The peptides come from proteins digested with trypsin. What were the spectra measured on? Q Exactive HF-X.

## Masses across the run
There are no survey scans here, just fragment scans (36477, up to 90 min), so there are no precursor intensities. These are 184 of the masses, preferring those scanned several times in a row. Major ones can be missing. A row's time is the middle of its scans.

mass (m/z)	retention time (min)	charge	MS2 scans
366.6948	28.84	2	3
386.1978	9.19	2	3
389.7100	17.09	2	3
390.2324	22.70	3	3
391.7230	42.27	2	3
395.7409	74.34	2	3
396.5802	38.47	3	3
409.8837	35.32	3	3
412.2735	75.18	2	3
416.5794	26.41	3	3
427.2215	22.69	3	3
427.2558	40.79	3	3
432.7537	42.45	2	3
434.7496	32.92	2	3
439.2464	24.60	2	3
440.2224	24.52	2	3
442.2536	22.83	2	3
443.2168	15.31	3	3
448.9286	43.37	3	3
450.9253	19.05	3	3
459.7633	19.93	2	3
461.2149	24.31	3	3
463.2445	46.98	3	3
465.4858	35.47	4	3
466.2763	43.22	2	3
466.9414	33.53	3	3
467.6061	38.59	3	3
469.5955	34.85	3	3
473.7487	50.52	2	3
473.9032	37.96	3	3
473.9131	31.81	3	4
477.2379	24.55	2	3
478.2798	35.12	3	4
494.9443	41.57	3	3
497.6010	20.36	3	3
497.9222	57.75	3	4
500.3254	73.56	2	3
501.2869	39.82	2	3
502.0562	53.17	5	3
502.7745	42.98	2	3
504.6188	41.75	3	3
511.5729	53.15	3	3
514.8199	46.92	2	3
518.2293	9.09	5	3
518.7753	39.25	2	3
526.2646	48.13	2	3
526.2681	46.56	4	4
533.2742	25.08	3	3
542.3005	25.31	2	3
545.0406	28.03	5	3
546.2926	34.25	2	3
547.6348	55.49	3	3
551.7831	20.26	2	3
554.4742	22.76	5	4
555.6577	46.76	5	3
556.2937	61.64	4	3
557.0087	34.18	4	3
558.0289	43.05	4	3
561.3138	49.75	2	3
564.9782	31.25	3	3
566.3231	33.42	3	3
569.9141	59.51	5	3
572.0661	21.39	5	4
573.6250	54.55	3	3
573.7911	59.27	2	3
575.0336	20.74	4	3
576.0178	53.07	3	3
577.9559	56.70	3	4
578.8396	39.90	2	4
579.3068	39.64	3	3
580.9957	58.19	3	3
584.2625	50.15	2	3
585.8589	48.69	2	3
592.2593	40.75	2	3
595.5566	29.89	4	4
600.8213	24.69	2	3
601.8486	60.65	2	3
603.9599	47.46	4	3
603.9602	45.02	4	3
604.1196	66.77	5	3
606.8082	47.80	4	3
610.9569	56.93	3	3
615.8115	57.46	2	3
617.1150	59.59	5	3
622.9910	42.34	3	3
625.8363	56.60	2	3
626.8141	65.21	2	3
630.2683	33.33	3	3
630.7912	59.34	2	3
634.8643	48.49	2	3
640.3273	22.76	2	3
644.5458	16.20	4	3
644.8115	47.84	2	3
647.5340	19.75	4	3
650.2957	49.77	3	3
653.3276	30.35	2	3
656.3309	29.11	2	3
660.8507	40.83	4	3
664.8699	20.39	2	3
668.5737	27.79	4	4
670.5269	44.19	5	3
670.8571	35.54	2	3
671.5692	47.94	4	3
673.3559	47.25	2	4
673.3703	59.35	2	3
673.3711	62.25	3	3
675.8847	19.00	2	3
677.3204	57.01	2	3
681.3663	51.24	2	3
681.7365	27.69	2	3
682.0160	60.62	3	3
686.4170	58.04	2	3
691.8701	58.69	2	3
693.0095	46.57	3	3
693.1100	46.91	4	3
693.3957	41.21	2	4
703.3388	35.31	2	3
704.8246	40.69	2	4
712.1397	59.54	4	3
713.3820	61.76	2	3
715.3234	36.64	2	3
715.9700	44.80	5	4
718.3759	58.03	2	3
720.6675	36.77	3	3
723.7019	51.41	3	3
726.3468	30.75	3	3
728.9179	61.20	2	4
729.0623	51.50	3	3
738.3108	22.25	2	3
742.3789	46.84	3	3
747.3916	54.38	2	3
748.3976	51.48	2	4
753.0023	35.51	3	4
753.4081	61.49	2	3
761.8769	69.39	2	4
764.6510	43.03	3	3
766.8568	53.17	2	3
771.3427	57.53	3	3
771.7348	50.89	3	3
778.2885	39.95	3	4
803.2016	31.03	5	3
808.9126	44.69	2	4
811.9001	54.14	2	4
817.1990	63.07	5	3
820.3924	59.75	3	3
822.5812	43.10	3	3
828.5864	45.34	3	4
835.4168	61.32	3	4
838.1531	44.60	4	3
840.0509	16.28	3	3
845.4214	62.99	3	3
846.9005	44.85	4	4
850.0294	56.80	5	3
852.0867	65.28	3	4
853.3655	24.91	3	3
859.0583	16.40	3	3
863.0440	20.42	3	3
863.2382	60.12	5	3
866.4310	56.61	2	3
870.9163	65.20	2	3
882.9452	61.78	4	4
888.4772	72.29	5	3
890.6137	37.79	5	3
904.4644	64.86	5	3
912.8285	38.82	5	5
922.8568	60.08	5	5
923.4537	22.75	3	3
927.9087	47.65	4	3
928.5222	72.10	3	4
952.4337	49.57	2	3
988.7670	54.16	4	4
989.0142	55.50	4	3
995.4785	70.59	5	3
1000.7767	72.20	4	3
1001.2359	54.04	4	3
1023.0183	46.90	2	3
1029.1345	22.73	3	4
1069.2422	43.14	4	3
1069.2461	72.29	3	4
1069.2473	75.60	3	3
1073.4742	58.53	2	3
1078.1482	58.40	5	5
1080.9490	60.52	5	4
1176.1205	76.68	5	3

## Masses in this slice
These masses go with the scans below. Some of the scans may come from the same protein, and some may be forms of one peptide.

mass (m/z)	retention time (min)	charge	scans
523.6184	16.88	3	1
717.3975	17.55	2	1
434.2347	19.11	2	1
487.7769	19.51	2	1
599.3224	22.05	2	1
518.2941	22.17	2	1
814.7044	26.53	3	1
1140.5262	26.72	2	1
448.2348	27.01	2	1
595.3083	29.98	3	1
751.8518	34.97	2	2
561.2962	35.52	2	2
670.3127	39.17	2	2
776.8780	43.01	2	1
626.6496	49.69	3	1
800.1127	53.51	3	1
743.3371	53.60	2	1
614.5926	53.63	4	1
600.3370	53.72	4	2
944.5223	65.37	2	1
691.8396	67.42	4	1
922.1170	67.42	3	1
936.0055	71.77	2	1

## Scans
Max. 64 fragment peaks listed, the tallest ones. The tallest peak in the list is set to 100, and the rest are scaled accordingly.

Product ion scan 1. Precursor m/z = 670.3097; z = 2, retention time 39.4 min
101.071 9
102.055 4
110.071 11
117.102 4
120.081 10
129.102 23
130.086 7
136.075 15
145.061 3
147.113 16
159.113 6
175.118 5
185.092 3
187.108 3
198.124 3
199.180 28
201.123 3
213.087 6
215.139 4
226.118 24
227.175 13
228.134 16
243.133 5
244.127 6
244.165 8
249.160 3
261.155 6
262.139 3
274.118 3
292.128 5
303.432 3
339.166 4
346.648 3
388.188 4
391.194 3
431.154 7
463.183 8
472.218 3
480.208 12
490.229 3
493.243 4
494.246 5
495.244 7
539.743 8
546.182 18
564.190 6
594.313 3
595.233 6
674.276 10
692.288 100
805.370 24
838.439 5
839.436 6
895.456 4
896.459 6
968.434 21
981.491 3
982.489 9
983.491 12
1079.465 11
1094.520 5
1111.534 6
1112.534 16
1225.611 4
Potential peptides: {"KDGAYMPSIDDK": 0.90}
Peak assignments:
101.071 9 n/a
102.055 4 n/a
110.071 11 n/a
117.102 4 n/a
120.081 10 n/a
129.102 23 y1-H2O
130.086 7 y1-NH3
136.075 15 imm. Y
145.061 3 n/a
147.113 16 y1
159.113 6 n/a
175.118 5 n/a
185.092 3 n/a
187.108 3 n/a
198.124 3 n/a
199.180 28 n/a
201.123 3 n/a
213.087 6 n/a
215.139 4 n/a
226.118 24 b2-H2O
227.175 13 n/a
228.134 16 n/a
243.133 5 n/a
244.127 6 b2
244.165 8 n/a
249.160 3 n/a
261.155 6 n/a
262.139 3 y2
274.118 3 n/a
292.128 5 GAY internal
303.432 3 n/a
339.166 4 n/a
346.648 3 n/a
388.188 4 n/a
391.194 3 n/a
431.154 7 n/a
463.183 8 n/a
472.218 3 n/a
480.208 12 n/a
490.229 3 n/a
493.243 4 n/a
494.246 5 n/a
495.244 7 n/a
539.743 8 b10^2
546.182 18 n/a
564.190 6 n/a
594.313 3 n/a
595.233 6 n/a
674.276 10 n/a
692.288 100 n/a
805.370 24 y7
838.439 5 n/a
839.436 6 n/a
895.456 4 n/a
896.459 6 n/a
968.434 21 y8
981.491 3 n/a
982.489 9 n/a
983.491 12 n/a
1079.465 11 y10-NH3
1094.520 5 n/a
1111.534 6 n/a
1112.534 16 n/a
1225.611 4 n/a

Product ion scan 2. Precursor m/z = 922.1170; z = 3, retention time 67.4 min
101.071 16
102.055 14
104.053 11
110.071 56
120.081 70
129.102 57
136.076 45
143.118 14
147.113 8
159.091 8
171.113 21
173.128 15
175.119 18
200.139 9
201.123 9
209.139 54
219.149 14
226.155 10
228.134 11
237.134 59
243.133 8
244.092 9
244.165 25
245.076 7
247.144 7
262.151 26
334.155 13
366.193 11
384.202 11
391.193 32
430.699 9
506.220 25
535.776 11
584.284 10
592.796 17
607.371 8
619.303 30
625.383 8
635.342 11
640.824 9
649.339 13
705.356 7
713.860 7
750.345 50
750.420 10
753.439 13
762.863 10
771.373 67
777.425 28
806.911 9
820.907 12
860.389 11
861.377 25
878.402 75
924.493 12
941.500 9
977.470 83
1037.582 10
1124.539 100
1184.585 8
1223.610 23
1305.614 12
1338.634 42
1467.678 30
Potential peptides: {"HVFKLQGMENLEDVFVQMLDESR": 0.99}
Peak assignments:
101.071 16 imm. Q
102.055 14 imm. E
104.053 11 imm. M
110.071 56 imm. H
120.081 70 imm. F
129.102 57 n/a
136.076 45 n/a
143.118 14 n/a
147.113 8 n/a
159.091 8 n/a
171.113 21 n/a
173.128 15 n/a
175.119 18 y1
200.139 9 NL-CO internal
201.123 9 n/a
209.139 54 a2
219.149 14 VF-CO internal
226.155 10 n/a
228.134 11 NL internal
237.134 59 b2
243.133 8 LE internal
244.092 9 EN internal
244.165 25 n/a
245.076 7 ED internal
247.144 7 VF internal
262.151 26 y2
334.155 13 n/a
366.193 11 b3-H2O
384.202 11 b3
391.193 32 y3
430.699 9 y7-H2O^2
506.220 25 y4
535.776 11 b9^2
584.284 10 b10-NH3^2
592.796 17 b10^2
607.371 8 b5-H2O
619.303 30 y5
625.383 8 b5
635.342 11 n/a
640.824 9 b11-NH3^2
649.339 13 b11^2
705.356 7 n/a
713.860 7 b12^2
750.345 50 y6
750.420 10 n/a
753.439 13 b6
762.863 10 b13-NH3^2
771.373 67 b13^2
777.425 28 n/a
806.911 9 n/a
820.907 12 b14^2
860.389 11 y7-H2O
861.377 25 y7-NH3
878.402 75 y7
924.493 12 n/a
941.500 9 b8
977.470 83 y8
1037.582 10 n/a
1124.539 100 y9
1184.585 8 b10
1223.610 23 y10
1305.614 12 n/a
1338.634 42 y11
1467.678 30 y12

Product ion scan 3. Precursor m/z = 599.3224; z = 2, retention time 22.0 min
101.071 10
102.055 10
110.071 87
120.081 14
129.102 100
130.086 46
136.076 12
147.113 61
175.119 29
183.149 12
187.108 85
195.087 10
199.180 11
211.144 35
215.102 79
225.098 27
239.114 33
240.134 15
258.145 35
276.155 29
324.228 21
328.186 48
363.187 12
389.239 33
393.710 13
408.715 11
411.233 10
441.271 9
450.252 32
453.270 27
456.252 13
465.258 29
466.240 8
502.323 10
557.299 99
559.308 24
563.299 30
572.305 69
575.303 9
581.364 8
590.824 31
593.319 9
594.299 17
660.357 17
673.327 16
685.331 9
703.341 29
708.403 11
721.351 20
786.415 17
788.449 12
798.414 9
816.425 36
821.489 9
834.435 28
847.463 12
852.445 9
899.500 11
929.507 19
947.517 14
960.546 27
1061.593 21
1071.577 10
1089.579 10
Potential peptides: {"DVILYEK[+162.0528]R": 0.90}
Peak assignments:
101.071 10 n/a
102.055 10 imm. E
110.071 87 n/a
120.081 14 n/a
129.102 100 n/a
130.086 46 n/a
136.076 12 imm. Y
147.113 61 n/a
175.119 29 y1
183.149 12 n/a
187.108 85 a2
195.087 10 n/a
199.180 11 n/a
211.144 35 n/a
215.102 79 b2
225.098 27 n/a
239.114 33 n/a
240.134 15 n/a
258.145 35 n/a
276.155 29 n/a
324.228 21 n/a
328.186 48 b3
363.187 12 n/a
389.239 33 n/a
393.710 13 n/a
408.715 11 n/a
411.233 10 n/a
441.271 9 b4
450.252 32 n/a
453.270 27 n/a
456.252 13 n/a
465.258 29 y2
466.240 8 n/a
502.323 10 n/a
557.299 99 n/a
559.308 24 n/a
563.299 30 n/a
572.305 69 n/a
575.303 9 n/a
581.364 8 n/a
590.824 31 n/a
593.319 9 n/a
594.299 17 y3
660.357 17 n/a
673.327 16 n/a
685.331 9 n/a
703.341 29 n/a
708.403 11 n/a
721.351 20 n/a
786.415 17 n/a
788.449 12 n/a
798.414 9 n/a
816.425 36 n/a
821.489 9 n/a
834.435 28 n/a
847.463 12 n/a
852.445 9 y5-H2O
899.500 11 n/a
929.507 19 n/a
947.517 14 n/a
960.546 27 n/a
1061.593 21 n/a
1071.577 10 n/a
1089.579 10 n/a

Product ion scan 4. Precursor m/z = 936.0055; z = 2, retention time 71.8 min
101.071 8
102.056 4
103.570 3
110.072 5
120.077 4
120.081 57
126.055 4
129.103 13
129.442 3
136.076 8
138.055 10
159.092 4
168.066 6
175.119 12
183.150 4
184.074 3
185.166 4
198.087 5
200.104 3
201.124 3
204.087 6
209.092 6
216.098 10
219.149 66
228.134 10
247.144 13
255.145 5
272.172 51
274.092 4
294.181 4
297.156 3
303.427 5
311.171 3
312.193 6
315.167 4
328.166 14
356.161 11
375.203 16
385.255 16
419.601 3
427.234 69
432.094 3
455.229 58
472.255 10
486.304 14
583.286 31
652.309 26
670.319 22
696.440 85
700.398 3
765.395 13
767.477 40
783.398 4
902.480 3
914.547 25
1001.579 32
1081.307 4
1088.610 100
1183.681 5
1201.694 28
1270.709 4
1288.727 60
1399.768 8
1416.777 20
Potential peptides: {"[-17.0265]-QPFVQSLSSFAPITLPR": 0.99}
Peak assignments:
101.071 8 imm. Q
102.056 4 n/a
103.570 3 n/a
110.072 5 n/a
120.077 4 n/a
120.081 57 imm. F
126.055 4 n/a
129.103 13 n/a
129.442 3 n/a
136.076 8 n/a
138.055 10 n/a
159.092 4 n/a
168.066 6 n/a
175.119 12 y1
183.150 4 n/a
184.074 3 n/a
185.166 4 n/a
198.087 5 QS-H2O internal
200.104 3 n/a
201.124 3 SL internal
204.087 6 n/a
209.092 6 b2
216.098 10 QS internal
219.149 66 FV-CO internal
228.134 10 VQ internal
247.144 13 FV internal
255.145 5 y2-NH3
272.172 51 y2
274.092 4 n/a
294.181 4 PIT-H2O internal
297.156 3 VQS-H2O internal
303.427 5 n/a
311.171 3 n/a
312.193 6 PIT internal
315.167 4 VQS internal
328.166 14 a3
356.161 11 b3
375.203 16 FVQ internal
385.255 16 y3
419.601 3 n/a
427.234 69 a4
432.094 3 n/a
455.229 58 b4
472.255 10 PFVQ internal
486.304 14 y4
583.286 31 b5
652.309 26 b6-H2O
670.319 22 b6
696.440 85 y6
700.398 3 n/a
765.395 13 b7-H2O
767.477 40 y7
783.398 4 b7
902.480 3 n/a
914.547 25 y8
1001.579 32 y9
1081.307 4 n/a
1088.610 100 y10
1183.681 5 y11-H2O
1201.694 28 y11
1270.709 4 y12-H2O
1288.727 60 y12
1399.768 8 y13-NH3
1416.777 20 y13

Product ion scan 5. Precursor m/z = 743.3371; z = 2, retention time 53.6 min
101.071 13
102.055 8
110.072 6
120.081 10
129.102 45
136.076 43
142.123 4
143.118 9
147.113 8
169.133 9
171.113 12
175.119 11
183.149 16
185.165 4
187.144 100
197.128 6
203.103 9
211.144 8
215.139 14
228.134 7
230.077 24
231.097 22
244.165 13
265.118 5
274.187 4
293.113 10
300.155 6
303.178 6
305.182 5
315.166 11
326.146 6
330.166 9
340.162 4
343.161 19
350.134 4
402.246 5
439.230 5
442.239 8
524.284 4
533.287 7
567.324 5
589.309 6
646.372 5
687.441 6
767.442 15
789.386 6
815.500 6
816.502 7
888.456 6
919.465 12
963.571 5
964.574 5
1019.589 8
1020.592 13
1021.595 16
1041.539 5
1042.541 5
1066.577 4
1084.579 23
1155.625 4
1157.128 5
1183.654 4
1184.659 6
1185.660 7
Potential peptides: {"[-17.0265]-QYYEGSEIMVAGR": 0.90}
Peak assignments:
101.071 13 imm. Q
102.055 8 imm. E
110.072 6 n/a
120.081 10 n/a
129.102 45 n/a
136.076 43 imm. Y
142.123 4 n/a
143.118 9 n/a
147.113 8 n/a
169.133 9 n/a
171.113 12 n/a
175.119 11 y1
183.149 16 n/a
185.165 4 n/a
187.144 100 n/a
197.128 6 n/a
203.103 9 n/a
211.144 8 n/a
215.139 14 n/a
228.134 7 n/a
230.077 24 n/a
231.097 22 n/a
244.165 13 n/a
265.118 5 n/a
274.187 4 n/a
293.113 10 n/a
300.155 6 n/a
303.178 6 y3
305.182 5 n/a
315.166 11 n/a
326.146 6 n/a
330.166 9 n/a
340.162 4 n/a
343.161 19 n/a
350.134 4 n/a
402.246 5 y4
439.230 5 n/a
442.239 8 n/a
524.284 4 n/a
533.287 7 y5
567.324 5 n/a
589.309 6 n/a
646.372 5 y6
687.441 6 n/a
767.442 15 n/a
789.386 6 n/a
815.500 6 n/a
816.502 7 n/a
888.456 6 n/a
919.465 12 y9
963.571 5 n/a
964.574 5 n/a
1019.589 8 n/a
1020.592 13 n/a
1021.595 16 n/a
1041.539 5 n/a
1042.541 5 n/a
1066.577 4 n/a
1084.579 23 n/a
1155.625 4 n/a
1157.128 5 n/a
1183.654 4 n/a
1184.659 6 n/a
1185.660 7 n/a

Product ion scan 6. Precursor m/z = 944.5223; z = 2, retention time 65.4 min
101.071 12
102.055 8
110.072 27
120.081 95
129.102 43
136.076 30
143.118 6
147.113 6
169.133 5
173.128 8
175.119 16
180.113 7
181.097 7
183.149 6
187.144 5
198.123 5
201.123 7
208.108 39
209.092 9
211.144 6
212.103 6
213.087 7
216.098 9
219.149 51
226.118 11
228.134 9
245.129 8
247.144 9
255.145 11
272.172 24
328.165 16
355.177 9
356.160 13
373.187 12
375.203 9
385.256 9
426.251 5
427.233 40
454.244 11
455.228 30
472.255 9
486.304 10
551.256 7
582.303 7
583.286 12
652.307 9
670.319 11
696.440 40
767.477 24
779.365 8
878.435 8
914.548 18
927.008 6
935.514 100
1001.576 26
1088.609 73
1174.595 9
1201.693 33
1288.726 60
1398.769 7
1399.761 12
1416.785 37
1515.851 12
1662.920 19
Against scan 4, the neutral mass is about 17.03 Da heavier. Shared peaks include scan 4's y6, y7, y8, y9, y10, y11, y12 and y13. Shifted by that mass: scan 4's b3 to 373.187, b4 to 472.255.
Potential peptides: {"QPFVQSLSSFAPITLPR": 0.99}
Peak assignments:
101.071 12 a1
102.055 8 n/a
110.072 27 n/a
120.081 95 imm. F
129.102 43 n/a
136.076 30 n/a
143.118 6 n/a
147.113 6 n/a
169.133 5 n/a
173.128 8 SL-CO internal
175.119 16 y1
180.113 7 n/a
181.097 7 n/a
183.149 6 PI-CO internal
187.144 5 n/a
198.123 5 a2
201.123 7 SL internal
208.108 39 b2-H2O
209.092 9 b2-NH3
211.144 6 PI internal
212.103 6 n/a
213.087 7 n/a
216.098 9 QS internal
219.149 51 FV-CO internal
226.118 11 b2
228.134 9 VQ internal
245.129 8 PF internal
247.144 9 FV internal
255.145 11 y2-NH3
272.172 24 y2
328.165 16 n/a
355.177 9 b3-H2O
356.160 13 b3-NH3
373.187 12 b3
375.203 9 FVQ internal
385.256 9 y3
426.251 5 n/a
427.233 40 n/a
454.244 11 b4-H2O
455.228 30 b4-NH3
472.255 9 b4
486.304 10 y4
551.256 7 n/a
582.303 7 b5-H2O
583.286 12 b5-NH3
652.307 9 n/a
670.319 11 b6-NH3
696.440 40 y6
767.477 24 y7
779.365 8 n/a
878.435 8 n/a
914.548 18 y8
927.008 6 n/a
935.514 100 precursor-H2O^2
1001.576 26 y9
1088.609 73 y10
1174.595 9 b11-H2O
1201.693 33 y11
1288.726 60 y12
1398.769 7 y13-H2O
1399.761 12 y13-NH3
1416.785 37 y13
1515.851 12 y14
1662.920 19 y15

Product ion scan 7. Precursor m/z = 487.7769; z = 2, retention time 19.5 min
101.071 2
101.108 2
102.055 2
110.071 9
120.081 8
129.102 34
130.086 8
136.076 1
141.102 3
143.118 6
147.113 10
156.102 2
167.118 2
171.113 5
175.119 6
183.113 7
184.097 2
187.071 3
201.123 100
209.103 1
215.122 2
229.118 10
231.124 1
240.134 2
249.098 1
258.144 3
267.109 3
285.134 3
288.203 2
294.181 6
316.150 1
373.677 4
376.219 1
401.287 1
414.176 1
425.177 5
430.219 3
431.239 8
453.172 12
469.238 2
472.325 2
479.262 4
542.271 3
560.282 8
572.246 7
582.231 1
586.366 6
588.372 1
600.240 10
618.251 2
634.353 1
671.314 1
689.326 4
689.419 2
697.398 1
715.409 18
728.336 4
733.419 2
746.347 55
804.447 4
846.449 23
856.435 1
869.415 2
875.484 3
Potential peptides: {"KMENALIR": 0.90}
Peak assignments:
101.071 2 n/a
101.108 2 a1
102.055 2 imm. E
110.071 9 n/a
120.081 8 n/a
129.102 34 n/a
130.086 8 n/a
136.076 1 n/a
141.102 3 n/a
143.118 6 n/a
147.113 10 n/a
156.102 2 n/a
167.118 2 n/a
171.113 5 n/a
175.119 6 y1
183.113 7 n/a
184.097 2 n/a
187.071 3 n/a
201.123 100 n/a
209.103 1 n/a
215.122 2 n/a
229.118 10 n/a
231.124 1 n/a
240.134 2 n/a
249.098 1 n/a
258.144 3 n/a
267.109 3 n/a
285.134 3 n/a
288.203 2 y2
294.181 6 n/a
316.150 1 n/a
373.677 4 n/a
376.219 1 n/a
401.287 1 y3
414.176 1 n/a
425.177 5 n/a
430.219 3 n/a
431.239 8 n/a
453.172 12 n/a
469.238 2 n/a
472.325 2 y4
479.262 4 precursor-NH3^2
542.271 3 n/a
560.282 8 n/a
572.246 7 n/a
582.231 1 n/a
586.366 6 y5
588.372 1 n/a
600.240 10 n/a
618.251 2 n/a
634.353 1 n/a
671.314 1 n/a
689.326 4 n/a
689.419 2 n/a
697.398 1 y6-H2O
715.409 18 y6
728.336 4 n/a
733.419 2 n/a
746.347 55 n/a
804.447 4 n/a
846.449 23 y7
856.435 1 n/a
869.415 2 n/a
875.484 3 n/a

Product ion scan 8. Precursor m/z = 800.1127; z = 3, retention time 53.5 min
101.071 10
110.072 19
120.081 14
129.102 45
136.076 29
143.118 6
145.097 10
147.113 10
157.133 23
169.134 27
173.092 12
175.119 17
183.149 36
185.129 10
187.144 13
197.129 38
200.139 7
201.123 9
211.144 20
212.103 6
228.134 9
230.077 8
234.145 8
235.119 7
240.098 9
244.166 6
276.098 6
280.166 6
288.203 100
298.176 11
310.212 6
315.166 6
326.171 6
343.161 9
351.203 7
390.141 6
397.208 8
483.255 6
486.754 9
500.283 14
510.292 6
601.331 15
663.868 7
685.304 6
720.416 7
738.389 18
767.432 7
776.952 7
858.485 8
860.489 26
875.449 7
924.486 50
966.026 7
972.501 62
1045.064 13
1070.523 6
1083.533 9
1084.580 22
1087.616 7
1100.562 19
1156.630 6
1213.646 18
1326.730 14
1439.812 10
Potential peptides: {"VPLSANTYLLLIQPHHTPDLR": 0.99}
Peak assignments:
101.071 10 imm. Q
110.072 19 imm. H
120.081 14 n/a
129.102 45 n/a
136.076 29 imm. Y
143.118 6 n/a
145.097 10 n/a
147.113 10 n/a
157.133 23 n/a
169.134 27 a2
173.092 12 n/a
175.119 17 y1
183.149 36 PL-CO internal
185.129 10 n/a
187.144 13 n/a
197.129 38 b2
200.139 7 n/a
201.123 9 LS internal
211.144 20 PL internal
212.103 6 n/a
228.134 9 n/a
230.077 8 n/a
234.145 8 n/a
235.119 7 PH internal
240.098 9 n/a
244.166 6 n/a
276.098 6 n/a
280.166 6 PLS-H2O internal
288.203 100 y2
298.176 11 PLS internal
310.212 6 b3
315.166 6 n/a
326.171 6 PDL internal
343.161 9 n/a
351.203 7 n/a
390.141 6 n/a
397.208 8 n/a
483.255 6 y4-NH3
486.754 9 y8^2
500.283 14 y4
510.292 6 n/a
601.331 15 y5
663.868 7 y11^2
685.304 6 PHHTPD internal
720.416 7 y12^2
738.389 18 y6
767.432 7 n/a
776.952 7 y13^2
858.485 8 y14^2
860.489 26 n/a
875.449 7 y7
924.486 50 n/a
966.026 7 y16^2
972.501 62 y8
1045.064 13 y18^2
1070.523 6 n/a
1083.533 9 y9-NH3
1084.580 22 n/a
1087.616 7 n/a
1100.562 19 y9
1156.630 6 n/a
1213.646 18 y10
1326.730 14 y11
1439.812 10 y12

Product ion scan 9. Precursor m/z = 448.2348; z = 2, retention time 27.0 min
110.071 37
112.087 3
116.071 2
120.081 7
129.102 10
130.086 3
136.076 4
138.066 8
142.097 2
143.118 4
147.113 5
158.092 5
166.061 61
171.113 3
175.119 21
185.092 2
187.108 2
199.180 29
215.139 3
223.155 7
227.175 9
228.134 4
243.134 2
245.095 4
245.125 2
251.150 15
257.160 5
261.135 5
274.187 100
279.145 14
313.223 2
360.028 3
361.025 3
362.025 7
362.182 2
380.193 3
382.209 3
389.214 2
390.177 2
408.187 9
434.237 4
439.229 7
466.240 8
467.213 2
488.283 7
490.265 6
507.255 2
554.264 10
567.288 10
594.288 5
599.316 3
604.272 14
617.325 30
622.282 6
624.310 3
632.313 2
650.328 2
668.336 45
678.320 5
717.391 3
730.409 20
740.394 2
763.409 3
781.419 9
Potential peptides: {"[+27.9949]-HLEVDVR": 0.90}
Peak assignments:
110.071 37 imm. H
112.087 3 imm. R-NH3
116.071 2 n/a
120.081 7 n/a
129.102 10 n/a
130.086 3 n/a
136.076 4 n/a
138.066 8 a1
142.097 2 n/a
143.118 4 n/a
147.113 5 n/a
158.092 5 y1-NH3
166.061 61 b1
171.113 3 n/a
175.119 21 y1
185.092 2 n/a
187.108 2 n/a
199.180 29 n/a
215.139 3 LE-CO internal
223.155 7 n/a
227.175 9 n/a
228.134 4 n/a
243.134 2 LE internal
245.095 4 n/a
245.125 2 b4-H2O^2
251.150 15 a2
257.160 5 y2-NH3
261.135 5 b2-H2O
274.187 100 y2
279.145 14 b2
313.223 2 n/a
360.028 3 n/a
361.025 3 n/a
362.025 7 n/a
362.182 2 n/a
380.193 3 a3
382.209 3 n/a
389.214 2 y3
390.177 2 b3-H2O
408.187 9 b3
434.237 4 n/a
439.229 7 precursor-H2O^2
466.240 8 n/a
467.213 2 n/a
488.283 7 y4
490.265 6 n/a
507.255 2 b4
554.264 10 n/a
567.288 10 n/a
594.288 5 a5
599.316 3 y5-H2O
604.272 14 b5-H2O
617.325 30 y5
622.282 6 b5
624.310 3 n/a
632.313 2 n/a
650.328 2 n/a
668.336 45 n/a
678.320 5 n/a
717.391 3 n/a
730.409 20 y6
740.394 2 n/a
763.409 3 n/a
781.419 9 n/a

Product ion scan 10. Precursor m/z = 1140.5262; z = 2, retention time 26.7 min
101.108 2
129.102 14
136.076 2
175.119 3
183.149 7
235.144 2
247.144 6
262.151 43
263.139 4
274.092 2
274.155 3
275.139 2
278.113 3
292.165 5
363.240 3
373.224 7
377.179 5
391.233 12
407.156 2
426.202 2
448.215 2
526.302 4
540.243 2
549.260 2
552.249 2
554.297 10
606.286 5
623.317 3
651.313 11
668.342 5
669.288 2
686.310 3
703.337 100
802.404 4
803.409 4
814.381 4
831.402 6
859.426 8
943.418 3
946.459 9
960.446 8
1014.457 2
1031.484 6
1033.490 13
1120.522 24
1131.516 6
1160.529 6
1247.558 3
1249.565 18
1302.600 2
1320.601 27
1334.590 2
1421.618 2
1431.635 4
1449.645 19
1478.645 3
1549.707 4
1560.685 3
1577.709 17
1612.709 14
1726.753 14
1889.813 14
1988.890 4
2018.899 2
Potential peptides: {"KYVYNYEAESSSGVPGTADSR": 0.99}
Peak assignments:
101.108 2 a1
129.102 14 n/a
136.076 2 imm. Y
175.119 3 y1
183.149 7 n/a
235.144 2 YV-CO internal
247.144 6 n/a
262.151 43 y2
263.139 4 YV internal
274.092 2 n/a
274.155 3 b2-H2O
275.139 2 b2-NH3
278.113 3 YN internal
292.165 5 b2
363.240 3 a3
373.224 7 b3-H2O
377.179 5 y3
391.233 12 b3
407.156 2 NYE internal
426.202 2 YVY internal
448.215 2 y4
526.302 4 a4
540.243 2 YVYN internal
549.260 2 y5
552.249 2 y12-NH3^2
554.297 10 b4
606.286 5 y6
623.317 3 n/a
651.313 11 b5-NH3
668.342 5 b5
669.288 2 n/a
686.310 3 y7-NH3
703.337 100 y7
802.404 4 y8
803.409 4 a6
814.381 4 b6-NH3
831.402 6 b6
859.426 8 y9
943.418 3 b7-NH3
946.459 9 y10
960.446 8 b7
1014.457 2 b8-NH3
1031.484 6 b8
1033.490 13 y11
1120.522 24 y12
1131.516 6 precursor-H2O^2
1160.529 6 b9
1247.558 3 b10
1249.565 18 y13
1302.600 2 y14-H2O
1320.601 27 y14
1334.590 2 b11
1421.618 2 b12
1431.635 4 y15-H2O
1449.645 19 y15
1478.645 3 b13
1549.707 4 a14
1560.685 3 b14-NH3
1577.709 17 b14
1612.709 14 y16
1726.753 14 y17
1889.813 14 y18
1988.890 4 y19
2018.899 2 b19

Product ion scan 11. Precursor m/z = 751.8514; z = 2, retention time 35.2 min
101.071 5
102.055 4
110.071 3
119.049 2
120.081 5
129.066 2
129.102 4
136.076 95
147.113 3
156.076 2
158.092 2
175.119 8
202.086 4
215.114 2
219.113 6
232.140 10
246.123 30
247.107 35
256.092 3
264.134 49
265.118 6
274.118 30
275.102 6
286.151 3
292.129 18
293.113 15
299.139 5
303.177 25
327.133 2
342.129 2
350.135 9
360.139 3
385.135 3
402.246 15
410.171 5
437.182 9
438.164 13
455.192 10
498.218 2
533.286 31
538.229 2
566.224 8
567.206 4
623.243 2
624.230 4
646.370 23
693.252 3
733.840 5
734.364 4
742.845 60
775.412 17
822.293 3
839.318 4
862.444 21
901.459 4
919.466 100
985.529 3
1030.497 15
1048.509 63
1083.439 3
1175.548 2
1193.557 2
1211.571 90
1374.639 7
Compared with scan 5, the neutral mass is about 17.03 Da heavier. Recurring here: that scan's y1, y3, y4, y5, y6 and y9.
Potential peptides: {"QYYEGSEIMVAGR": 0.99}
Peak assignments:
101.071 5 a1
102.055 4 imm. E
110.071 3 n/a
119.049 2 n/a
120.081 5 n/a
129.066 2 AG internal
129.102 4 n/a
136.076 95 imm. Y
147.113 3 n/a
156.076 2 n/a
158.092 2 y1-NH3
175.119 8 y1
202.086 4 n/a
215.114 2 y2-NH3
219.113 6 n/a
232.140 10 y2
246.123 30 n/a
247.107 35 n/a
256.092 3 n/a
264.134 49 a2
265.118 6 YE-CO internal
274.118 30 b2-H2O
275.102 6 b2-NH3
286.151 3 y3-NH3
292.129 18 b2
293.113 15 YE internal
299.139 5 YY-CO internal
303.177 25 y3
327.133 2 YY internal
342.129 2 n/a
350.135 9 YEG internal
360.139 3 n/a
385.135 3 n/a
402.246 15 y4
410.171 5 n/a
437.182 9 b3-H2O
438.164 13 b3-NH3
455.192 10 b3
498.218 2 n/a
533.286 31 y5
538.229 2 n/a
566.224 8 b4-H2O
567.206 4 b4-NH3
623.243 2 b5-H2O
624.230 4 b5-NH3
646.370 23 y6
693.252 3 n/a
733.840 5 n/a
734.364 4 n/a
742.845 60 precursor-H2O^2
775.412 17 y7
822.293 3 n/a
839.318 4 b7-H2O
862.444 21 y8
901.459 4 y9-H2O
919.466 100 y9
985.529 3 n/a
1030.497 15 y10-H2O
1048.509 63 y10
1083.439 3 b9-H2O
1175.548 2 n/a
1193.557 2 y11-H2O
1211.571 90 y11
1374.639 7 y12

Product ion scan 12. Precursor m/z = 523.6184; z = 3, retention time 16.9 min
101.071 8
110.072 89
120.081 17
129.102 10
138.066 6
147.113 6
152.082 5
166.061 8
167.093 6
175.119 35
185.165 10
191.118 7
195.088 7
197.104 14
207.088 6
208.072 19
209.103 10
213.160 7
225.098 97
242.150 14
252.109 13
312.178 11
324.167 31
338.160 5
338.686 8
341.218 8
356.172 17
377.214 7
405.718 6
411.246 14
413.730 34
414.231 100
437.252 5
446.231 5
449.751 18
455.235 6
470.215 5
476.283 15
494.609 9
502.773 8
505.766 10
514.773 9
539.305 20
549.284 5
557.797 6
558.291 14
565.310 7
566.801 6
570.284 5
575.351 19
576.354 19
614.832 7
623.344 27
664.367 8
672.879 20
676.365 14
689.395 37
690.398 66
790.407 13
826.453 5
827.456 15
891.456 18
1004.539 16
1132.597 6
Potential peptides: {"SHVLQLTNHQVHR": 0.99}
Peak assignments:
101.071 8 imm. Q
110.072 89 imm. H
120.081 17 n/a
129.102 10 n/a
138.066 6 n/a
147.113 6 n/a
152.082 5 n/a
166.061 8 n/a
167.093 6 n/a
175.119 35 y1
185.165 10 VL-CO internal
191.118 7 n/a
195.088 7 n/a
197.104 14 a2
207.088 6 b2-H2O
208.072 19 n/a
209.103 10 n/a
213.160 7 VL internal
225.098 97 b2
242.150 14 LQ internal
252.109 13 NH internal
312.178 11 y2
324.167 31 b3
338.160 5 n/a
338.686 8 y5^2
341.218 8 VLQ internal
356.172 17 n/a
377.214 7 n/a
405.718 6 n/a
411.246 14 y3
413.730 34 n/a
414.231 100 n/a
437.252 5 b4
446.231 5 y7^2
449.751 18 n/a
455.235 6 n/a
470.215 5 n/a
476.283 15 n/a
494.609 9 y12^3
502.773 8 y8^2
505.766 10 n/a
514.773 9 n/a
539.305 20 y4
549.284 5 n/a
557.797 6 y9-H2O^2
558.291 14 y9-NH3^2
565.310 7 b5
566.801 6 y9^2
570.284 5 n/a
575.351 19 n/a
576.354 19 n/a
614.832 7 y10-NH3^2
623.344 27 y10^2
664.367 8 y11-NH3^2
672.879 20 y11^2
676.365 14 y5
689.395 37 n/a
690.398 66 n/a
790.407 13 y6
826.453 5 n/a
827.456 15 n/a
891.456 18 y7
1004.539 16 y8
1132.597 6 y9
Probable co-eluting peptide: FAHNVVTTR/2 at m/z 522.78, with b3 = 356.172, y3 = 377.214, b4 = 470.215, y4 = 476.283, y5 = 575.351, y6 = 689.395, y7 = 826.453

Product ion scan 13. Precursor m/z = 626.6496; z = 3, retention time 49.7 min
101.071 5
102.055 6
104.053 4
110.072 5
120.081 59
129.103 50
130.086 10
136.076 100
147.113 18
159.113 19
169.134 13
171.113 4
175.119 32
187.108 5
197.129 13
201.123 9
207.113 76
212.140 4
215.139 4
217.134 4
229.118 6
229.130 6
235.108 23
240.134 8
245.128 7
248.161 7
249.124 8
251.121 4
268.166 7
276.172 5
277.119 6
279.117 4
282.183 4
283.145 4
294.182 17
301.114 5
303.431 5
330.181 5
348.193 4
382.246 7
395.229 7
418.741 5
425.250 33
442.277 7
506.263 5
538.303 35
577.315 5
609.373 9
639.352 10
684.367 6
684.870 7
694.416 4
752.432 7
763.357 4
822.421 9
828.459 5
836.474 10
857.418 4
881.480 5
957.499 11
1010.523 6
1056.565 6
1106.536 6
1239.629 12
Potential peptides: {"AYFEKTQEELTPFFK": 0.99}
Peak assignments:
101.071 5 imm. Q
102.055 6 imm. E
104.053 4 n/a
110.072 5 n/a
120.081 59 imm. F
129.103 50 y1-H2O
130.086 10 y1-NH3
136.076 100 imm. Y
147.113 18 y1
159.113 19 n/a
169.134 13 n/a
171.113 4 n/a
175.119 32 n/a
187.108 5 n/a
197.129 13 LT-H2O internal
201.123 9 n/a
207.113 76 a2
212.140 4 n/a
215.139 4 LT internal
217.134 4 PF-CO internal
229.118 6 n/a
229.130 6 n/a
235.108 23 b2
240.134 8 n/a
245.128 7 PF internal
248.161 7 n/a
249.124 8 FE-CO internal
251.121 4 n/a
268.166 7 n/a
276.172 5 y2-H2O
277.119 6 FE internal
279.117 4 n/a
282.183 4 n/a
283.145 4 n/a
294.182 17 y2
301.114 5 n/a
303.431 5 n/a
330.181 5 n/a
348.193 4 n/a
382.246 7 n/a
395.229 7 n/a
418.741 5 n/a
425.250 33 n/a
442.277 7 n/a
506.263 5 FEKT internal
538.303 35 y4
577.315 5 n/a
609.373 9 n/a
639.352 10 y5
684.367 6 y11^2
684.870 7 y11^2 iso1
694.416 4 n/a
752.432 7 y6
763.357 4 n/a
822.421 9 y13^2
828.459 5 n/a
836.474 10 n/a
857.418 4 b14-H2O^2
881.480 5 y7
957.499 11 n/a
1010.523 6 y8
1056.565 6 n/a
1106.536 6 n/a
1239.629 12 y10

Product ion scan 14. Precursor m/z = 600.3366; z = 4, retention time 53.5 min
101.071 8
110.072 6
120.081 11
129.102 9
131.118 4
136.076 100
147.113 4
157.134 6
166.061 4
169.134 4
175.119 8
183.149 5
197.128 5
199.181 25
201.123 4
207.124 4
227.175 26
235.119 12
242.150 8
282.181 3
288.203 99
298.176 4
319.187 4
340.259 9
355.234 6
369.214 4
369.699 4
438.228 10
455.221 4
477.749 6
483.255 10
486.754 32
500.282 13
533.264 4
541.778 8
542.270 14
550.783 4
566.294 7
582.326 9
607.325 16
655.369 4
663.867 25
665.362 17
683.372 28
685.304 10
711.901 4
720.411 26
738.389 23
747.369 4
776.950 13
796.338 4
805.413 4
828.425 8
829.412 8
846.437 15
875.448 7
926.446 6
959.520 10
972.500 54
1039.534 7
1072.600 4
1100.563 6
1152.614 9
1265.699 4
Same neutral mass as scan 8, in a different charge state and at about the same time. Recurring here: that scan's y6, y7, y8, y8^2, y9, y11^2, y12^2 and y13^2.
Potential peptides: {"VPLSANTYLLLIQPHHTPDLR": 0.99}
Peak assignments:
101.071 8 imm. Q
110.072 6 imm. H
120.081 11 n/a
129.102 9 n/a
131.118 4 n/a
136.076 100 imm. Y
147.113 4 n/a
157.134 6 n/a
166.061 4 n/a
169.134 4 a2
175.119 8 y1
183.149 5 n/a
197.128 5 b2
199.181 25 LL-CO internal
201.123 4 LS internal
207.124 4 PH-CO internal
227.175 26 LL internal
235.119 12 PH internal
242.150 8 IQ internal
282.181 3 n/a
288.203 99 y2
298.176 4 PLS internal
319.187 4 n/a
340.259 9 LLL internal
355.234 6 LIQ internal
369.214 4 PLSA internal
369.699 4 y6^2
438.228 10 y7^2
455.221 4 n/a
477.749 6 y8-H2O^2
483.255 10 y4-NH3
486.754 32 y8^2
500.282 13 y4
533.264 4 n/a
541.778 8 y9-H2O^2
542.270 14 y9-NH3^2
550.783 4 y9^2
566.294 7 n/a
582.326 9 b6
607.325 16 y10^2
655.369 4 n/a
663.867 25 y11^2
665.362 17 b7-H2O
683.372 28 b7
685.304 10 PHHTPD internal
711.901 4 y12-NH3^2
720.411 26 y12^2
738.389 23 y6
747.369 4 n/a
776.950 13 y13^2
796.338 4 n/a
805.413 4 n/a
828.425 8 b8-H2O
829.412 8 b8-NH3
846.437 15 b8
875.448 7 y7
926.446 6 n/a
959.520 10 b9
972.500 54 y8
1039.534 7 n/a
1072.600 4 b10
1100.563 6 y9
1152.614 9 n/a
1265.699 4 n/a

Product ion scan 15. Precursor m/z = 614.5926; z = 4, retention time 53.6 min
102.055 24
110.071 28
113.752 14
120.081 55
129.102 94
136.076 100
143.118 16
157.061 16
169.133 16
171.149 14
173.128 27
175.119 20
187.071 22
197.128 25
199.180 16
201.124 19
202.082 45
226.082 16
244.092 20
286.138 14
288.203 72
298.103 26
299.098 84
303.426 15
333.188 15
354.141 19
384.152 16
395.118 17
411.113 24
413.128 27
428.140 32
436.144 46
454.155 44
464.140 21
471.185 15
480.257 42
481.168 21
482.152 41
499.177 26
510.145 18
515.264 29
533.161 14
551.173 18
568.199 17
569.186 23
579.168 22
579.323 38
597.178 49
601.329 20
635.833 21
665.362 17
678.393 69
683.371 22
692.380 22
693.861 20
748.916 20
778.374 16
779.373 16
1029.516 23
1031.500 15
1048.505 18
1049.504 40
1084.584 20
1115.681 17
Potential peptides: {"VPLSANTYLLLIQPHH[+57.0215]TPDLR": 0.20, "VPLSANTYLLLIQPH[+57.0215]HTPDLR": 0.20}
Peak assignments (best match):
102.055 24 n/a
110.071 28 imm. H
113.752 14 n/a
120.081 55 n/a
129.102 94 n/a
136.076 100 imm. Y
143.118 16 n/a
157.061 16 n/a
169.133 16 a2
171.149 14 n/a
173.128 27 n/a
175.119 20 y1
187.071 22 n/a
197.128 25 b2
199.180 16 n/a
201.124 19 n/a
202.082 45 n/a
226.082 16 n/a
244.092 20 n/a
286.138 14 n/a
288.203 72 y2
298.103 26 n/a
299.098 84 n/a
303.426 15 n/a
333.188 15 n/a
354.141 19 n/a
384.152 16 n/a
395.118 17 n/a
411.113 24 n/a
413.128 27 n/a
428.140 32 n/a
436.144 46 n/a
454.155 44 n/a
464.140 21 n/a
471.185 15 n/a
480.257 42 n/a
481.168 21 n/a
482.152 41 n/a
499.177 26 n/a
510.145 18 n/a
515.264 29 y8^2
533.161 14 n/a
551.173 18 n/a
568.199 17 n/a
569.186 23 n/a
579.168 22 n/a
579.323 38 n/a
597.178 49 n/a
601.329 20 y5
635.833 21 y10^2
665.362 17 b7-H2O
678.393 69 n/a
683.371 22 b7
692.380 22 y11^2
693.861 20 n/a
748.916 20 y12^2
778.374 16 y6-NH3
779.373 16 y6-NH3 iso1
1029.516 23 y8
1031.500 15 n/a
1048.505 18 n/a
1049.504 40 n/a
1084.584 20 b19^2
1115.681 17 n/a

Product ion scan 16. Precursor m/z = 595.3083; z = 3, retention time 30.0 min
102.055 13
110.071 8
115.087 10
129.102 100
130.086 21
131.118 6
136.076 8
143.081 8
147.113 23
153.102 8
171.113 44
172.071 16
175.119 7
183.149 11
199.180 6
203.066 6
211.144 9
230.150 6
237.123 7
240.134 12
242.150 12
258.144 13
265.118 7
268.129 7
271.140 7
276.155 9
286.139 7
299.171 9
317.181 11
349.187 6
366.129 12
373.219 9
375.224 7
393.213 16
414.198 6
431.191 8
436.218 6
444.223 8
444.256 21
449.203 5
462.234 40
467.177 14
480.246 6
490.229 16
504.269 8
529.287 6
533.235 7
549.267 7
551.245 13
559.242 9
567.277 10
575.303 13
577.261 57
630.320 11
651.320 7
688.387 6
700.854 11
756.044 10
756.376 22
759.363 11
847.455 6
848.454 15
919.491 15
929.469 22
Potential peptides: {"AALQVDEKGLEADAPTR": 0.99}
Peak assignments:
102.055 13 imm. E
110.071 8 n/a
115.087 10 a2
129.102 100 n/a
130.086 21 n/a
131.118 6 n/a
136.076 8 n/a
143.081 8 b2
147.113 23 n/a
153.102 8 n/a
171.113 44 n/a
172.071 16 n/a
175.119 7 y1
183.149 11 n/a
199.180 6 n/a
203.066 6 n/a
211.144 9 n/a
230.150 6 n/a
237.123 7 n/a
240.134 12 n/a
242.150 12 n/a
258.144 13 n/a
265.118 7 n/a
268.129 7 n/a
271.140 7 y5-H2O^2
276.155 9 n/a
286.139 7 n/a
299.171 9 n/a
317.181 11 n/a
349.187 6 n/a
366.129 12 n/a
373.219 9 y3
375.224 7 n/a
393.213 16 n/a
414.198 6 n/a
431.191 8 n/a
436.218 6 n/a
444.223 8 n/a
444.256 21 y4
449.203 5 n/a
462.234 40 n/a
467.177 14 n/a
480.246 6 n/a
490.229 16 n/a
504.269 8 n/a
529.287 6 y10^2
533.235 7 n/a
549.267 7 n/a
551.245 13 n/a
559.242 9 n/a
567.277 10 n/a
575.303 13 n/a
577.261 57 n/a
630.320 11 y6
651.320 7 y12^2
688.387 6 n/a
700.854 11 y13^2
756.044 10 n/a
756.376 22 y14-NH3^2
759.363 11 y7
847.455 6 n/a
848.454 15 n/a
919.491 15 n/a
929.469 22 y9

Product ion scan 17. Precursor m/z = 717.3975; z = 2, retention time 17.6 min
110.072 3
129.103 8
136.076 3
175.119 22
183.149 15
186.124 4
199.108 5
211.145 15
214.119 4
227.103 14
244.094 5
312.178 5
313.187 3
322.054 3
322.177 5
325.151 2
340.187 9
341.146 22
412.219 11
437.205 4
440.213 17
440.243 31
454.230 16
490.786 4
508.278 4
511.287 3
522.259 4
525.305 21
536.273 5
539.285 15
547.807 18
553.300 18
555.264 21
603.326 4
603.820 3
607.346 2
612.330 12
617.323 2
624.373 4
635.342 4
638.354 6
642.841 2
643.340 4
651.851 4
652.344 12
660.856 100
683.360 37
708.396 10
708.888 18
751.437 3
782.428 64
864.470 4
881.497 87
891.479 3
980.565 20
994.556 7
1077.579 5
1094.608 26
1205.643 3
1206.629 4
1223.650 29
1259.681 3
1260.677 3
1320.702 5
Potential peptides: {"LPENVVVKDQHR": 0.99}
Peak assignments:
110.072 3 imm. H
129.103 8 n/a
136.076 3 n/a
175.119 22 y1
183.149 15 a2
186.124 4 NV-CO internal
199.108 5 PE-CO internal
211.145 15 b2
214.119 4 NV internal
227.103 14 PE internal
244.094 5 EN internal
312.178 5 y2
313.187 3 NVV internal
322.054 3 n/a
322.177 5 b3-H2O
325.151 2 n/a
340.187 9 b3
341.146 22 PEN internal
412.219 11 n/a
437.205 4 b4-NH3
440.213 17 PENV internal
440.243 31 n/a
454.230 16 b4
490.786 4 y8^2
508.278 4 n/a
511.287 3 n/a
522.259 4 n/a
525.305 21 a5
536.273 5 b5-NH3
539.285 15 PENVV internal
547.807 18 y9^2
553.300 18 b5
555.264 21 y4
603.326 4 y10-H2O^2
603.820 3 y10-NH3^2
607.346 2 n/a
612.330 12 y10^2
617.323 2 n/a
624.373 4 n/a
635.342 4 b6-NH3
638.354 6 PENVVV internal
642.841 2 n/a
643.340 4 n/a
651.851 4 y11-H2O^2
652.344 12 y11-NH3^2
660.856 100 y11^2
683.360 37 y5
708.396 10 precursor-H2O^2
708.888 18 precursor-NH3^2
751.437 3 b7
782.428 64 y6
864.470 4 y7-NH3
881.497 87 y7
891.479 3 n/a
980.565 20 y8
994.556 7 b9
1077.579 5 y9-NH3
1094.608 26 y9
1205.643 3 y10-H2O
1206.629 4 y10-NH3
1223.650 29 y10
1259.681 3 b11
1260.677 3 b11 iso1
1320.702 5 y11

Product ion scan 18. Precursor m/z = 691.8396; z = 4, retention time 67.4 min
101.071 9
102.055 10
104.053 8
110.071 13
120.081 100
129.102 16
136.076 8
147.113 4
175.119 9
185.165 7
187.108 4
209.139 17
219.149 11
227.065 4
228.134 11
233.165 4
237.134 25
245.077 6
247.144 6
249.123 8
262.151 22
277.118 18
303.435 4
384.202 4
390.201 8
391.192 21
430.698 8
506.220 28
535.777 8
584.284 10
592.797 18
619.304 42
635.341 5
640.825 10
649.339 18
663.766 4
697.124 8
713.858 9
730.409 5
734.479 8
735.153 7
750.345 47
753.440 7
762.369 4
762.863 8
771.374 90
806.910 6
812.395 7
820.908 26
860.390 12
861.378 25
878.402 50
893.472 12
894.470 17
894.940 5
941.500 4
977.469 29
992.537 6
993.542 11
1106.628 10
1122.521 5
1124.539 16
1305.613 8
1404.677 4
Same neutral mass as scan 2, in a different charge state and at about the same time. Recurring here: scan 2's y2, y3, y4, y5, y6, y7, y8 and y9.
Potential peptides: {"HVFKLQGMENLEDVFVQMLDESR": 0.99}
Peak assignments:
101.071 9 imm. Q
102.055 10 imm. E
104.053 8 imm. M
110.071 13 imm. H
120.081 100 imm. F
129.102 16 n/a
136.076 8 n/a
147.113 4 n/a
175.119 9 y1
185.165 7 n/a
187.108 4 n/a
209.139 17 a2
219.149 11 VF-CO internal
227.065 4 ED-H2O internal
228.134 11 NL internal
233.165 4 n/a
237.134 25 b2
245.077 6 ED internal
247.144 6 VF internal
249.123 8 n/a
262.151 22 y2
277.118 18 n/a
303.435 4 n/a
384.202 4 b3
390.201 8 n/a
391.192 21 y3
430.698 8 y7-H2O^2
506.220 28 y4
535.777 8 b9^2
584.284 10 b10-NH3^2
592.797 18 b10^2
619.304 42 y5
635.341 5 n/a
640.825 10 b11-NH3^2
649.339 18 b11^2
663.766 4 n/a
697.124 8 n/a
713.858 9 b12^2
730.409 5 n/a
734.479 8 n/a
735.153 7 n/a
750.345 47 y6
753.440 7 b6
762.369 4 b13-H2O^2
762.863 8 b13-NH3^2
771.374 90 b13^2
806.910 6 n/a
812.395 7 b14-NH3^2
820.908 26 b14^2
860.390 12 y7-H2O
861.378 25 y7-NH3
878.402 50 y7
893.472 12 n/a
894.470 17 n/a
894.940 5 n/a
941.500 4 b8
977.469 29 y8
992.537 6 n/a
993.542 11 n/a
1106.628 10 n/a
1122.521 5 n/a
1124.539 16 y9
1305.613 8 n/a
1404.677 4 n/a

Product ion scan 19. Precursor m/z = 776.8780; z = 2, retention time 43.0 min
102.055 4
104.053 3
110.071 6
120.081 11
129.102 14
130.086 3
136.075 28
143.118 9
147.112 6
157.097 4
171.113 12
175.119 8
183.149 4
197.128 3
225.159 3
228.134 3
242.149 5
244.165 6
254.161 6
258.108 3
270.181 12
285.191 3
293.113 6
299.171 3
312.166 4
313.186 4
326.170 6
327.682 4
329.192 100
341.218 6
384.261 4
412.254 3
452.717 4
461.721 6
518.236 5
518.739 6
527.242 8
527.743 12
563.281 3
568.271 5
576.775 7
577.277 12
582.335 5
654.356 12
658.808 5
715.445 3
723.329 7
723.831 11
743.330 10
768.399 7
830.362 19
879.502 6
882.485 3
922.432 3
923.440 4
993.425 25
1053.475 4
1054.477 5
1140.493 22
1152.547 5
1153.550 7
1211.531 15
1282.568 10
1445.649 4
Potential peptides: {"GIVAAFYSGSSYSSR isolated at M+1": 0.99}
Peak assignments:
102.055 4 n/a
104.053 3 n/a
110.071 6 n/a
120.081 11 imm. F
129.102 14 n/a
130.086 3 n/a
136.075 28 imm. Y
143.118 9 a2
147.112 6 n/a
157.097 4 n/a
171.113 12 b2
175.119 8 y1
183.149 4 n/a
197.128 3 n/a
225.159 3 n/a
228.134 3 n/a
242.149 5 VAA internal
244.165 6 n/a
254.161 6 n/a
258.108 3 n/a
270.181 12 b3
285.191 3 n/a
293.113 6 n/a
299.171 3 n/a
312.166 4 n/a
313.186 4 n/a
326.170 6 n/a
327.682 4 n/a
329.192 100 n/a
341.218 6 b4
384.261 4 a5
412.254 3 b5
452.717 4 n/a
461.721 6 n/a
518.236 5 n/a
518.739 6 n/a
527.242 8 n/a
527.743 12 n/a
563.281 3 n/a
568.271 5 n/a
576.775 7 n/a
577.277 12 n/a
582.335 5 n/a
654.356 12 n/a
658.808 5 n/a
715.445 3 n/a
723.329 7 n/a
723.831 11 n/a
743.330 10 y7
768.399 7 n/a
830.362 19 y8
879.502 6 n/a
882.485 3 n/a
922.432 3 n/a
923.440 4 n/a
993.425 25 y9
1053.475 4 n/a
1054.477 5 n/a
1140.493 22 y10
1152.547 5 n/a
1153.550 7 n/a
1211.531 15 y11
1282.568 10 y12
1445.649 4 n/a

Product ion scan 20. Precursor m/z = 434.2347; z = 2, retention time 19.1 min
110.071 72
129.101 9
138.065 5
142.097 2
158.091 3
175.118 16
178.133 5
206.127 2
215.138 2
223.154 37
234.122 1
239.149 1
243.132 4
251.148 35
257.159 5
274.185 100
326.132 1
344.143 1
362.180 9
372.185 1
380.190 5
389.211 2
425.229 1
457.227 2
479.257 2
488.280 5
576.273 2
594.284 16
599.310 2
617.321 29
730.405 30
Against scan 9, this peptide measures about 28.00 Da lighter. The peaks in common include that scan's y1, y2, y3, y4, y5 and y6. Shifted by that mass: that scan's b2 to 251.148, b3 to 380.190, b4 to 479.257, b5 to 594.284.
Potential peptides: {"HLEVDVR": 0.90}
Peak assignments:
110.071 72 imm. H
129.101 9 n/a
138.065 5 n/a
142.097 2 n/a
158.091 3 y1-NH3
175.118 16 y1
178.133 5 n/a
206.127 2 n/a
215.138 2 LE-CO internal
223.154 37 a2
234.122 1 n/a
239.149 1 n/a
243.132 4 LE internal
251.148 35 b2
257.159 5 y2-NH3
274.185 100 y2
326.132 1 EVD-H2O internal
344.143 1 EVD internal
362.180 9 b3-H2O
372.185 1 y3-NH3
380.190 5 b3
389.211 2 y3
425.229 1 precursor-H2O^2
457.227 2 LEVD internal
479.257 2 b4
488.280 5 y4
576.273 2 b5-H2O
594.284 16 b5
599.310 2 y5-H2O
617.321 29 y5
730.405 30 y6

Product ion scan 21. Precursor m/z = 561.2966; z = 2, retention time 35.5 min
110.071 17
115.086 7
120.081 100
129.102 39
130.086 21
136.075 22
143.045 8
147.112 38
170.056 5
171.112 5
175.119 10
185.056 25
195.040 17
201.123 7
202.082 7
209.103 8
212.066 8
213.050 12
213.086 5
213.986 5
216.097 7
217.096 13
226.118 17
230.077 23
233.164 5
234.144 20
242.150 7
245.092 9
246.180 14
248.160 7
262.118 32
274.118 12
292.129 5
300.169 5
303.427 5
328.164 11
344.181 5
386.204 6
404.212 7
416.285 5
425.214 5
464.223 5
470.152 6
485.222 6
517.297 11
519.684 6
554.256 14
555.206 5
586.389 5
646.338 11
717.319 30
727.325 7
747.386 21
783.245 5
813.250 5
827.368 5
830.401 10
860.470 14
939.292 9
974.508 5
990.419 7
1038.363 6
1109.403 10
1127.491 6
Potential peptides: {"FNLTEIQEK": 0.99}
Peak assignments:
110.071 17 n/a
115.086 7 n/a
120.081 100 imm. F
129.102 39 y1-H2O
130.086 21 y1-NH3
136.075 22 n/a
143.045 8 n/a
147.112 38 y1
170.056 5 n/a
171.112 5 n/a
175.119 10 n/a
185.056 25 n/a
195.040 17 n/a
201.123 7 n/a
202.082 7 n/a
209.103 8 n/a
212.066 8 n/a
213.050 12 n/a
213.086 5 n/a
213.986 5 n/a
216.097 7 n/a
217.096 13 n/a
226.118 17 n/a
230.077 23 n/a
233.164 5 n/a
234.144 20 n/a
242.150 7 n/a
245.092 9 b2-NH3
246.180 14 n/a
248.160 7 n/a
262.118 32 b2
274.118 12 n/a
292.129 5 n/a
300.169 5 n/a
303.427 5 n/a
328.164 11 n/a
344.181 5 LTE internal
386.204 6 y3-H2O
404.212 7 y3
416.285 5 n/a
425.214 5 n/a
464.223 5 n/a
470.152 6 n/a
485.222 6 n/a
517.297 11 y4
519.684 6 n/a
554.256 14 n/a
555.206 5 n/a
586.389 5 n/a
646.338 11 y5
717.319 30 n/a
727.325 7 n/a
747.386 21 y6
783.245 5 n/a
813.250 5 n/a
827.368 5 n/a
830.401 10 n/a
860.470 14 y7
939.292 9 n/a
974.508 5 y8
990.419 7 n/a
1038.363 6 n/a
1109.403 10 n/a
1127.491 6 n/a

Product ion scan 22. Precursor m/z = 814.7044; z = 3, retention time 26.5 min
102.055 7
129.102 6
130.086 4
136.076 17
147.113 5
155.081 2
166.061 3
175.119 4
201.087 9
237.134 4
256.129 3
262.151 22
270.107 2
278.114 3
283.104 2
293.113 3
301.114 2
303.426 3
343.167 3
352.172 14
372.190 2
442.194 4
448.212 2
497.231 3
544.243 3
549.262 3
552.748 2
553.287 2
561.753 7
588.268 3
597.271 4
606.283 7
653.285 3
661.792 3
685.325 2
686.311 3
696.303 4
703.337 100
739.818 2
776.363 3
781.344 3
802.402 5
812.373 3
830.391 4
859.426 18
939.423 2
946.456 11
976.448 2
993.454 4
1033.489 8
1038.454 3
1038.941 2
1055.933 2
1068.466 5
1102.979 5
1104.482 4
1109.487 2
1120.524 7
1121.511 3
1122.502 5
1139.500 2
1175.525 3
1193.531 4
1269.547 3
Potential peptides: {"K[+162.0528]YVYNYEAESSSGVPGTADSR": 0.40}
Peak assignments:
102.055 7 imm. E
129.102 6 n/a
130.086 4 n/a
136.076 17 imm. Y
147.113 5 n/a
155.081 2 PG internal
166.061 3 n/a
175.119 4 y1
201.087 9 EA internal
237.134 4 n/a
256.129 3 PGT internal
262.151 22 y2
270.107 2 n/a
278.114 3 YN internal
283.104 2 n/a
293.113 3 YE internal
301.114 2 n/a
303.426 3 n/a
343.167 3 y7-H2O^2
352.172 14 y7^2
372.190 2 n/a
442.194 4 PGTAD internal
448.212 2 y4
497.231 3 b6^2
544.243 3 n/a
549.262 3 y5
552.748 2 b7-H2O^2
553.287 2 b3
561.753 7 b7^2
588.268 3 y6-H2O
597.271 4 b8^2
606.283 7 y6
653.285 3 b9-NH3^2
661.792 3 b9^2
685.325 2 y7-H2O
686.311 3 y7-NH3
696.303 4 b10-H2O^2
703.337 100 y7
739.818 2 b11-H2O^2
776.363 3 n/a
781.344 3 n/a
802.402 5 y8
812.373 3 n/a
830.391 4 b5
859.426 18 y9
939.423 2 n/a
946.456 11 y10
976.448 2 n/a
993.454 4 b6
1033.489 8 y11
1038.454 3 n/a
1038.941 2 n/a
1055.933 2 n/a
1068.466 5 n/a
1102.979 5 n/a
1104.482 4 b7-H2O
1109.487 2 n/a
1120.524 7 y12
1121.511 3 n/a
1122.502 5 b7
1139.500 2 n/a
1175.525 3 b8-H2O
1193.531 4 b8
1269.547 3 n/a

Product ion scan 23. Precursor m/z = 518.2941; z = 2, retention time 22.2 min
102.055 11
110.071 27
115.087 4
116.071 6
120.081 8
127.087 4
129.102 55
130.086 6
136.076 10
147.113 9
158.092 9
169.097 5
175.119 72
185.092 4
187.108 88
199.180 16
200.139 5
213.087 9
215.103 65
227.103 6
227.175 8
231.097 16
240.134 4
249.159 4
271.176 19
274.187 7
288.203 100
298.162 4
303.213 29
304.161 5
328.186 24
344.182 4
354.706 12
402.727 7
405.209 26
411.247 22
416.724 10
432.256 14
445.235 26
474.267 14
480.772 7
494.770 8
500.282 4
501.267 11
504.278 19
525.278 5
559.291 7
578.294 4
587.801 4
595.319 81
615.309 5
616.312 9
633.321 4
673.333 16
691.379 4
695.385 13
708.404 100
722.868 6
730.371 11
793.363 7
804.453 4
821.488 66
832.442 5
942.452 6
Relative to scan 3, the neutral mass is about 162.06 Da lighter. Recurring here: that scan's b2, b3 and y1.
Potential peptides: {"DVILYEKR": 0.99}
Peak assignments:
102.055 11 imm. E
110.071 27 n/a
115.087 4 n/a
116.071 6 n/a
120.081 8 n/a
127.087 4 n/a
129.102 55 n/a
130.086 6 n/a
136.076 10 imm. Y
147.113 9 n/a
158.092 9 y1-NH3
169.097 5 n/a
175.119 72 y1
185.092 4 n/a
187.108 88 a2
199.180 16 IL-CO internal
200.139 5 n/a
213.087 9 n/a
215.103 65 b2
227.103 6 n/a
227.175 8 IL internal
231.097 16 n/a
240.134 4 n/a
249.159 4 n/a
271.176 19 n/a
274.187 7 n/a
288.203 100 n/a
298.162 4 y4^2
303.213 29 y2
304.161 5 n/a
328.186 24 b3
344.182 4 n/a
354.706 12 y5^2
402.727 7 n/a
405.209 26 n/a
411.247 22 y6^2
416.724 10 n/a
432.256 14 y3
445.235 26 n/a
474.267 14 n/a
480.772 7 n/a
494.770 8 n/a
500.282 4 n/a
501.267 11 n/a
504.278 19 n/a
525.278 5 n/a
559.291 7 n/a
578.294 4 y4-NH3
587.801 4 n/a
595.319 81 y4
615.309 5 n/a
616.312 9 n/a
633.321 4 n/a
673.333 16 n/a
691.379 4 y5-NH3
695.385 13 n/a
708.404 100 y5
722.868 6 n/a
730.371 11 n/a
793.363 7 n/a
804.453 4 y6-NH3
821.488 66 y6
832.442 5 n/a
942.452 6 n/a

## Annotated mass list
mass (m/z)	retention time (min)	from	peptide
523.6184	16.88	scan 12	SHVLQLTNHQVHR
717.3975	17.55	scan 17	LPENVVVKDQHR
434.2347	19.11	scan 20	HLEVDVR
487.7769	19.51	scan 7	KMENALIR
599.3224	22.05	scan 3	DVILYEK[+162.0528]R
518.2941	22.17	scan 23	DVILYEKR
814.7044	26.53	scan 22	K[+162.0528]YVYNYEAESSSGVPGTADSR (only a guess)
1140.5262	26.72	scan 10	KYVYNYEAESSSGVPGTADSR
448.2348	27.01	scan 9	[+27.9949]-HLEVDVR
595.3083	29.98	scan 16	AALQVDEKGLEADAPTR
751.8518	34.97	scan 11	QYYEGSEIMVAGR
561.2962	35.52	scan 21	FNLTEIQEK
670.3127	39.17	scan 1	KDGAYMPSIDDK
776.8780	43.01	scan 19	GIVAAFYSGSSYSSR isolated at M+1
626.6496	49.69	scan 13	AYFEKTQEELTPFFK
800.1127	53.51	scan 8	VPLSANTYLLLIQPHHTPDLR
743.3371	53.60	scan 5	[-17.0265]-QYYEGSEIMVAGR
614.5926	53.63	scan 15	VPLSANTYLLLIQPHH[+57.0215]TPDLR (only a guess)
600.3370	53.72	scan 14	VPLSANTYLLLIQPHHTPDLR
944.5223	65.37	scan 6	QPFVQSLSSFAPITLPR
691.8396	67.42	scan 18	HVFKLQGMENLEDVFVQMLDESR
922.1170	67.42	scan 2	HVFKLQGMENLEDVFVQMLDESR
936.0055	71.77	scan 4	[-17.0265]-QPFVQSLSSFAPITLPR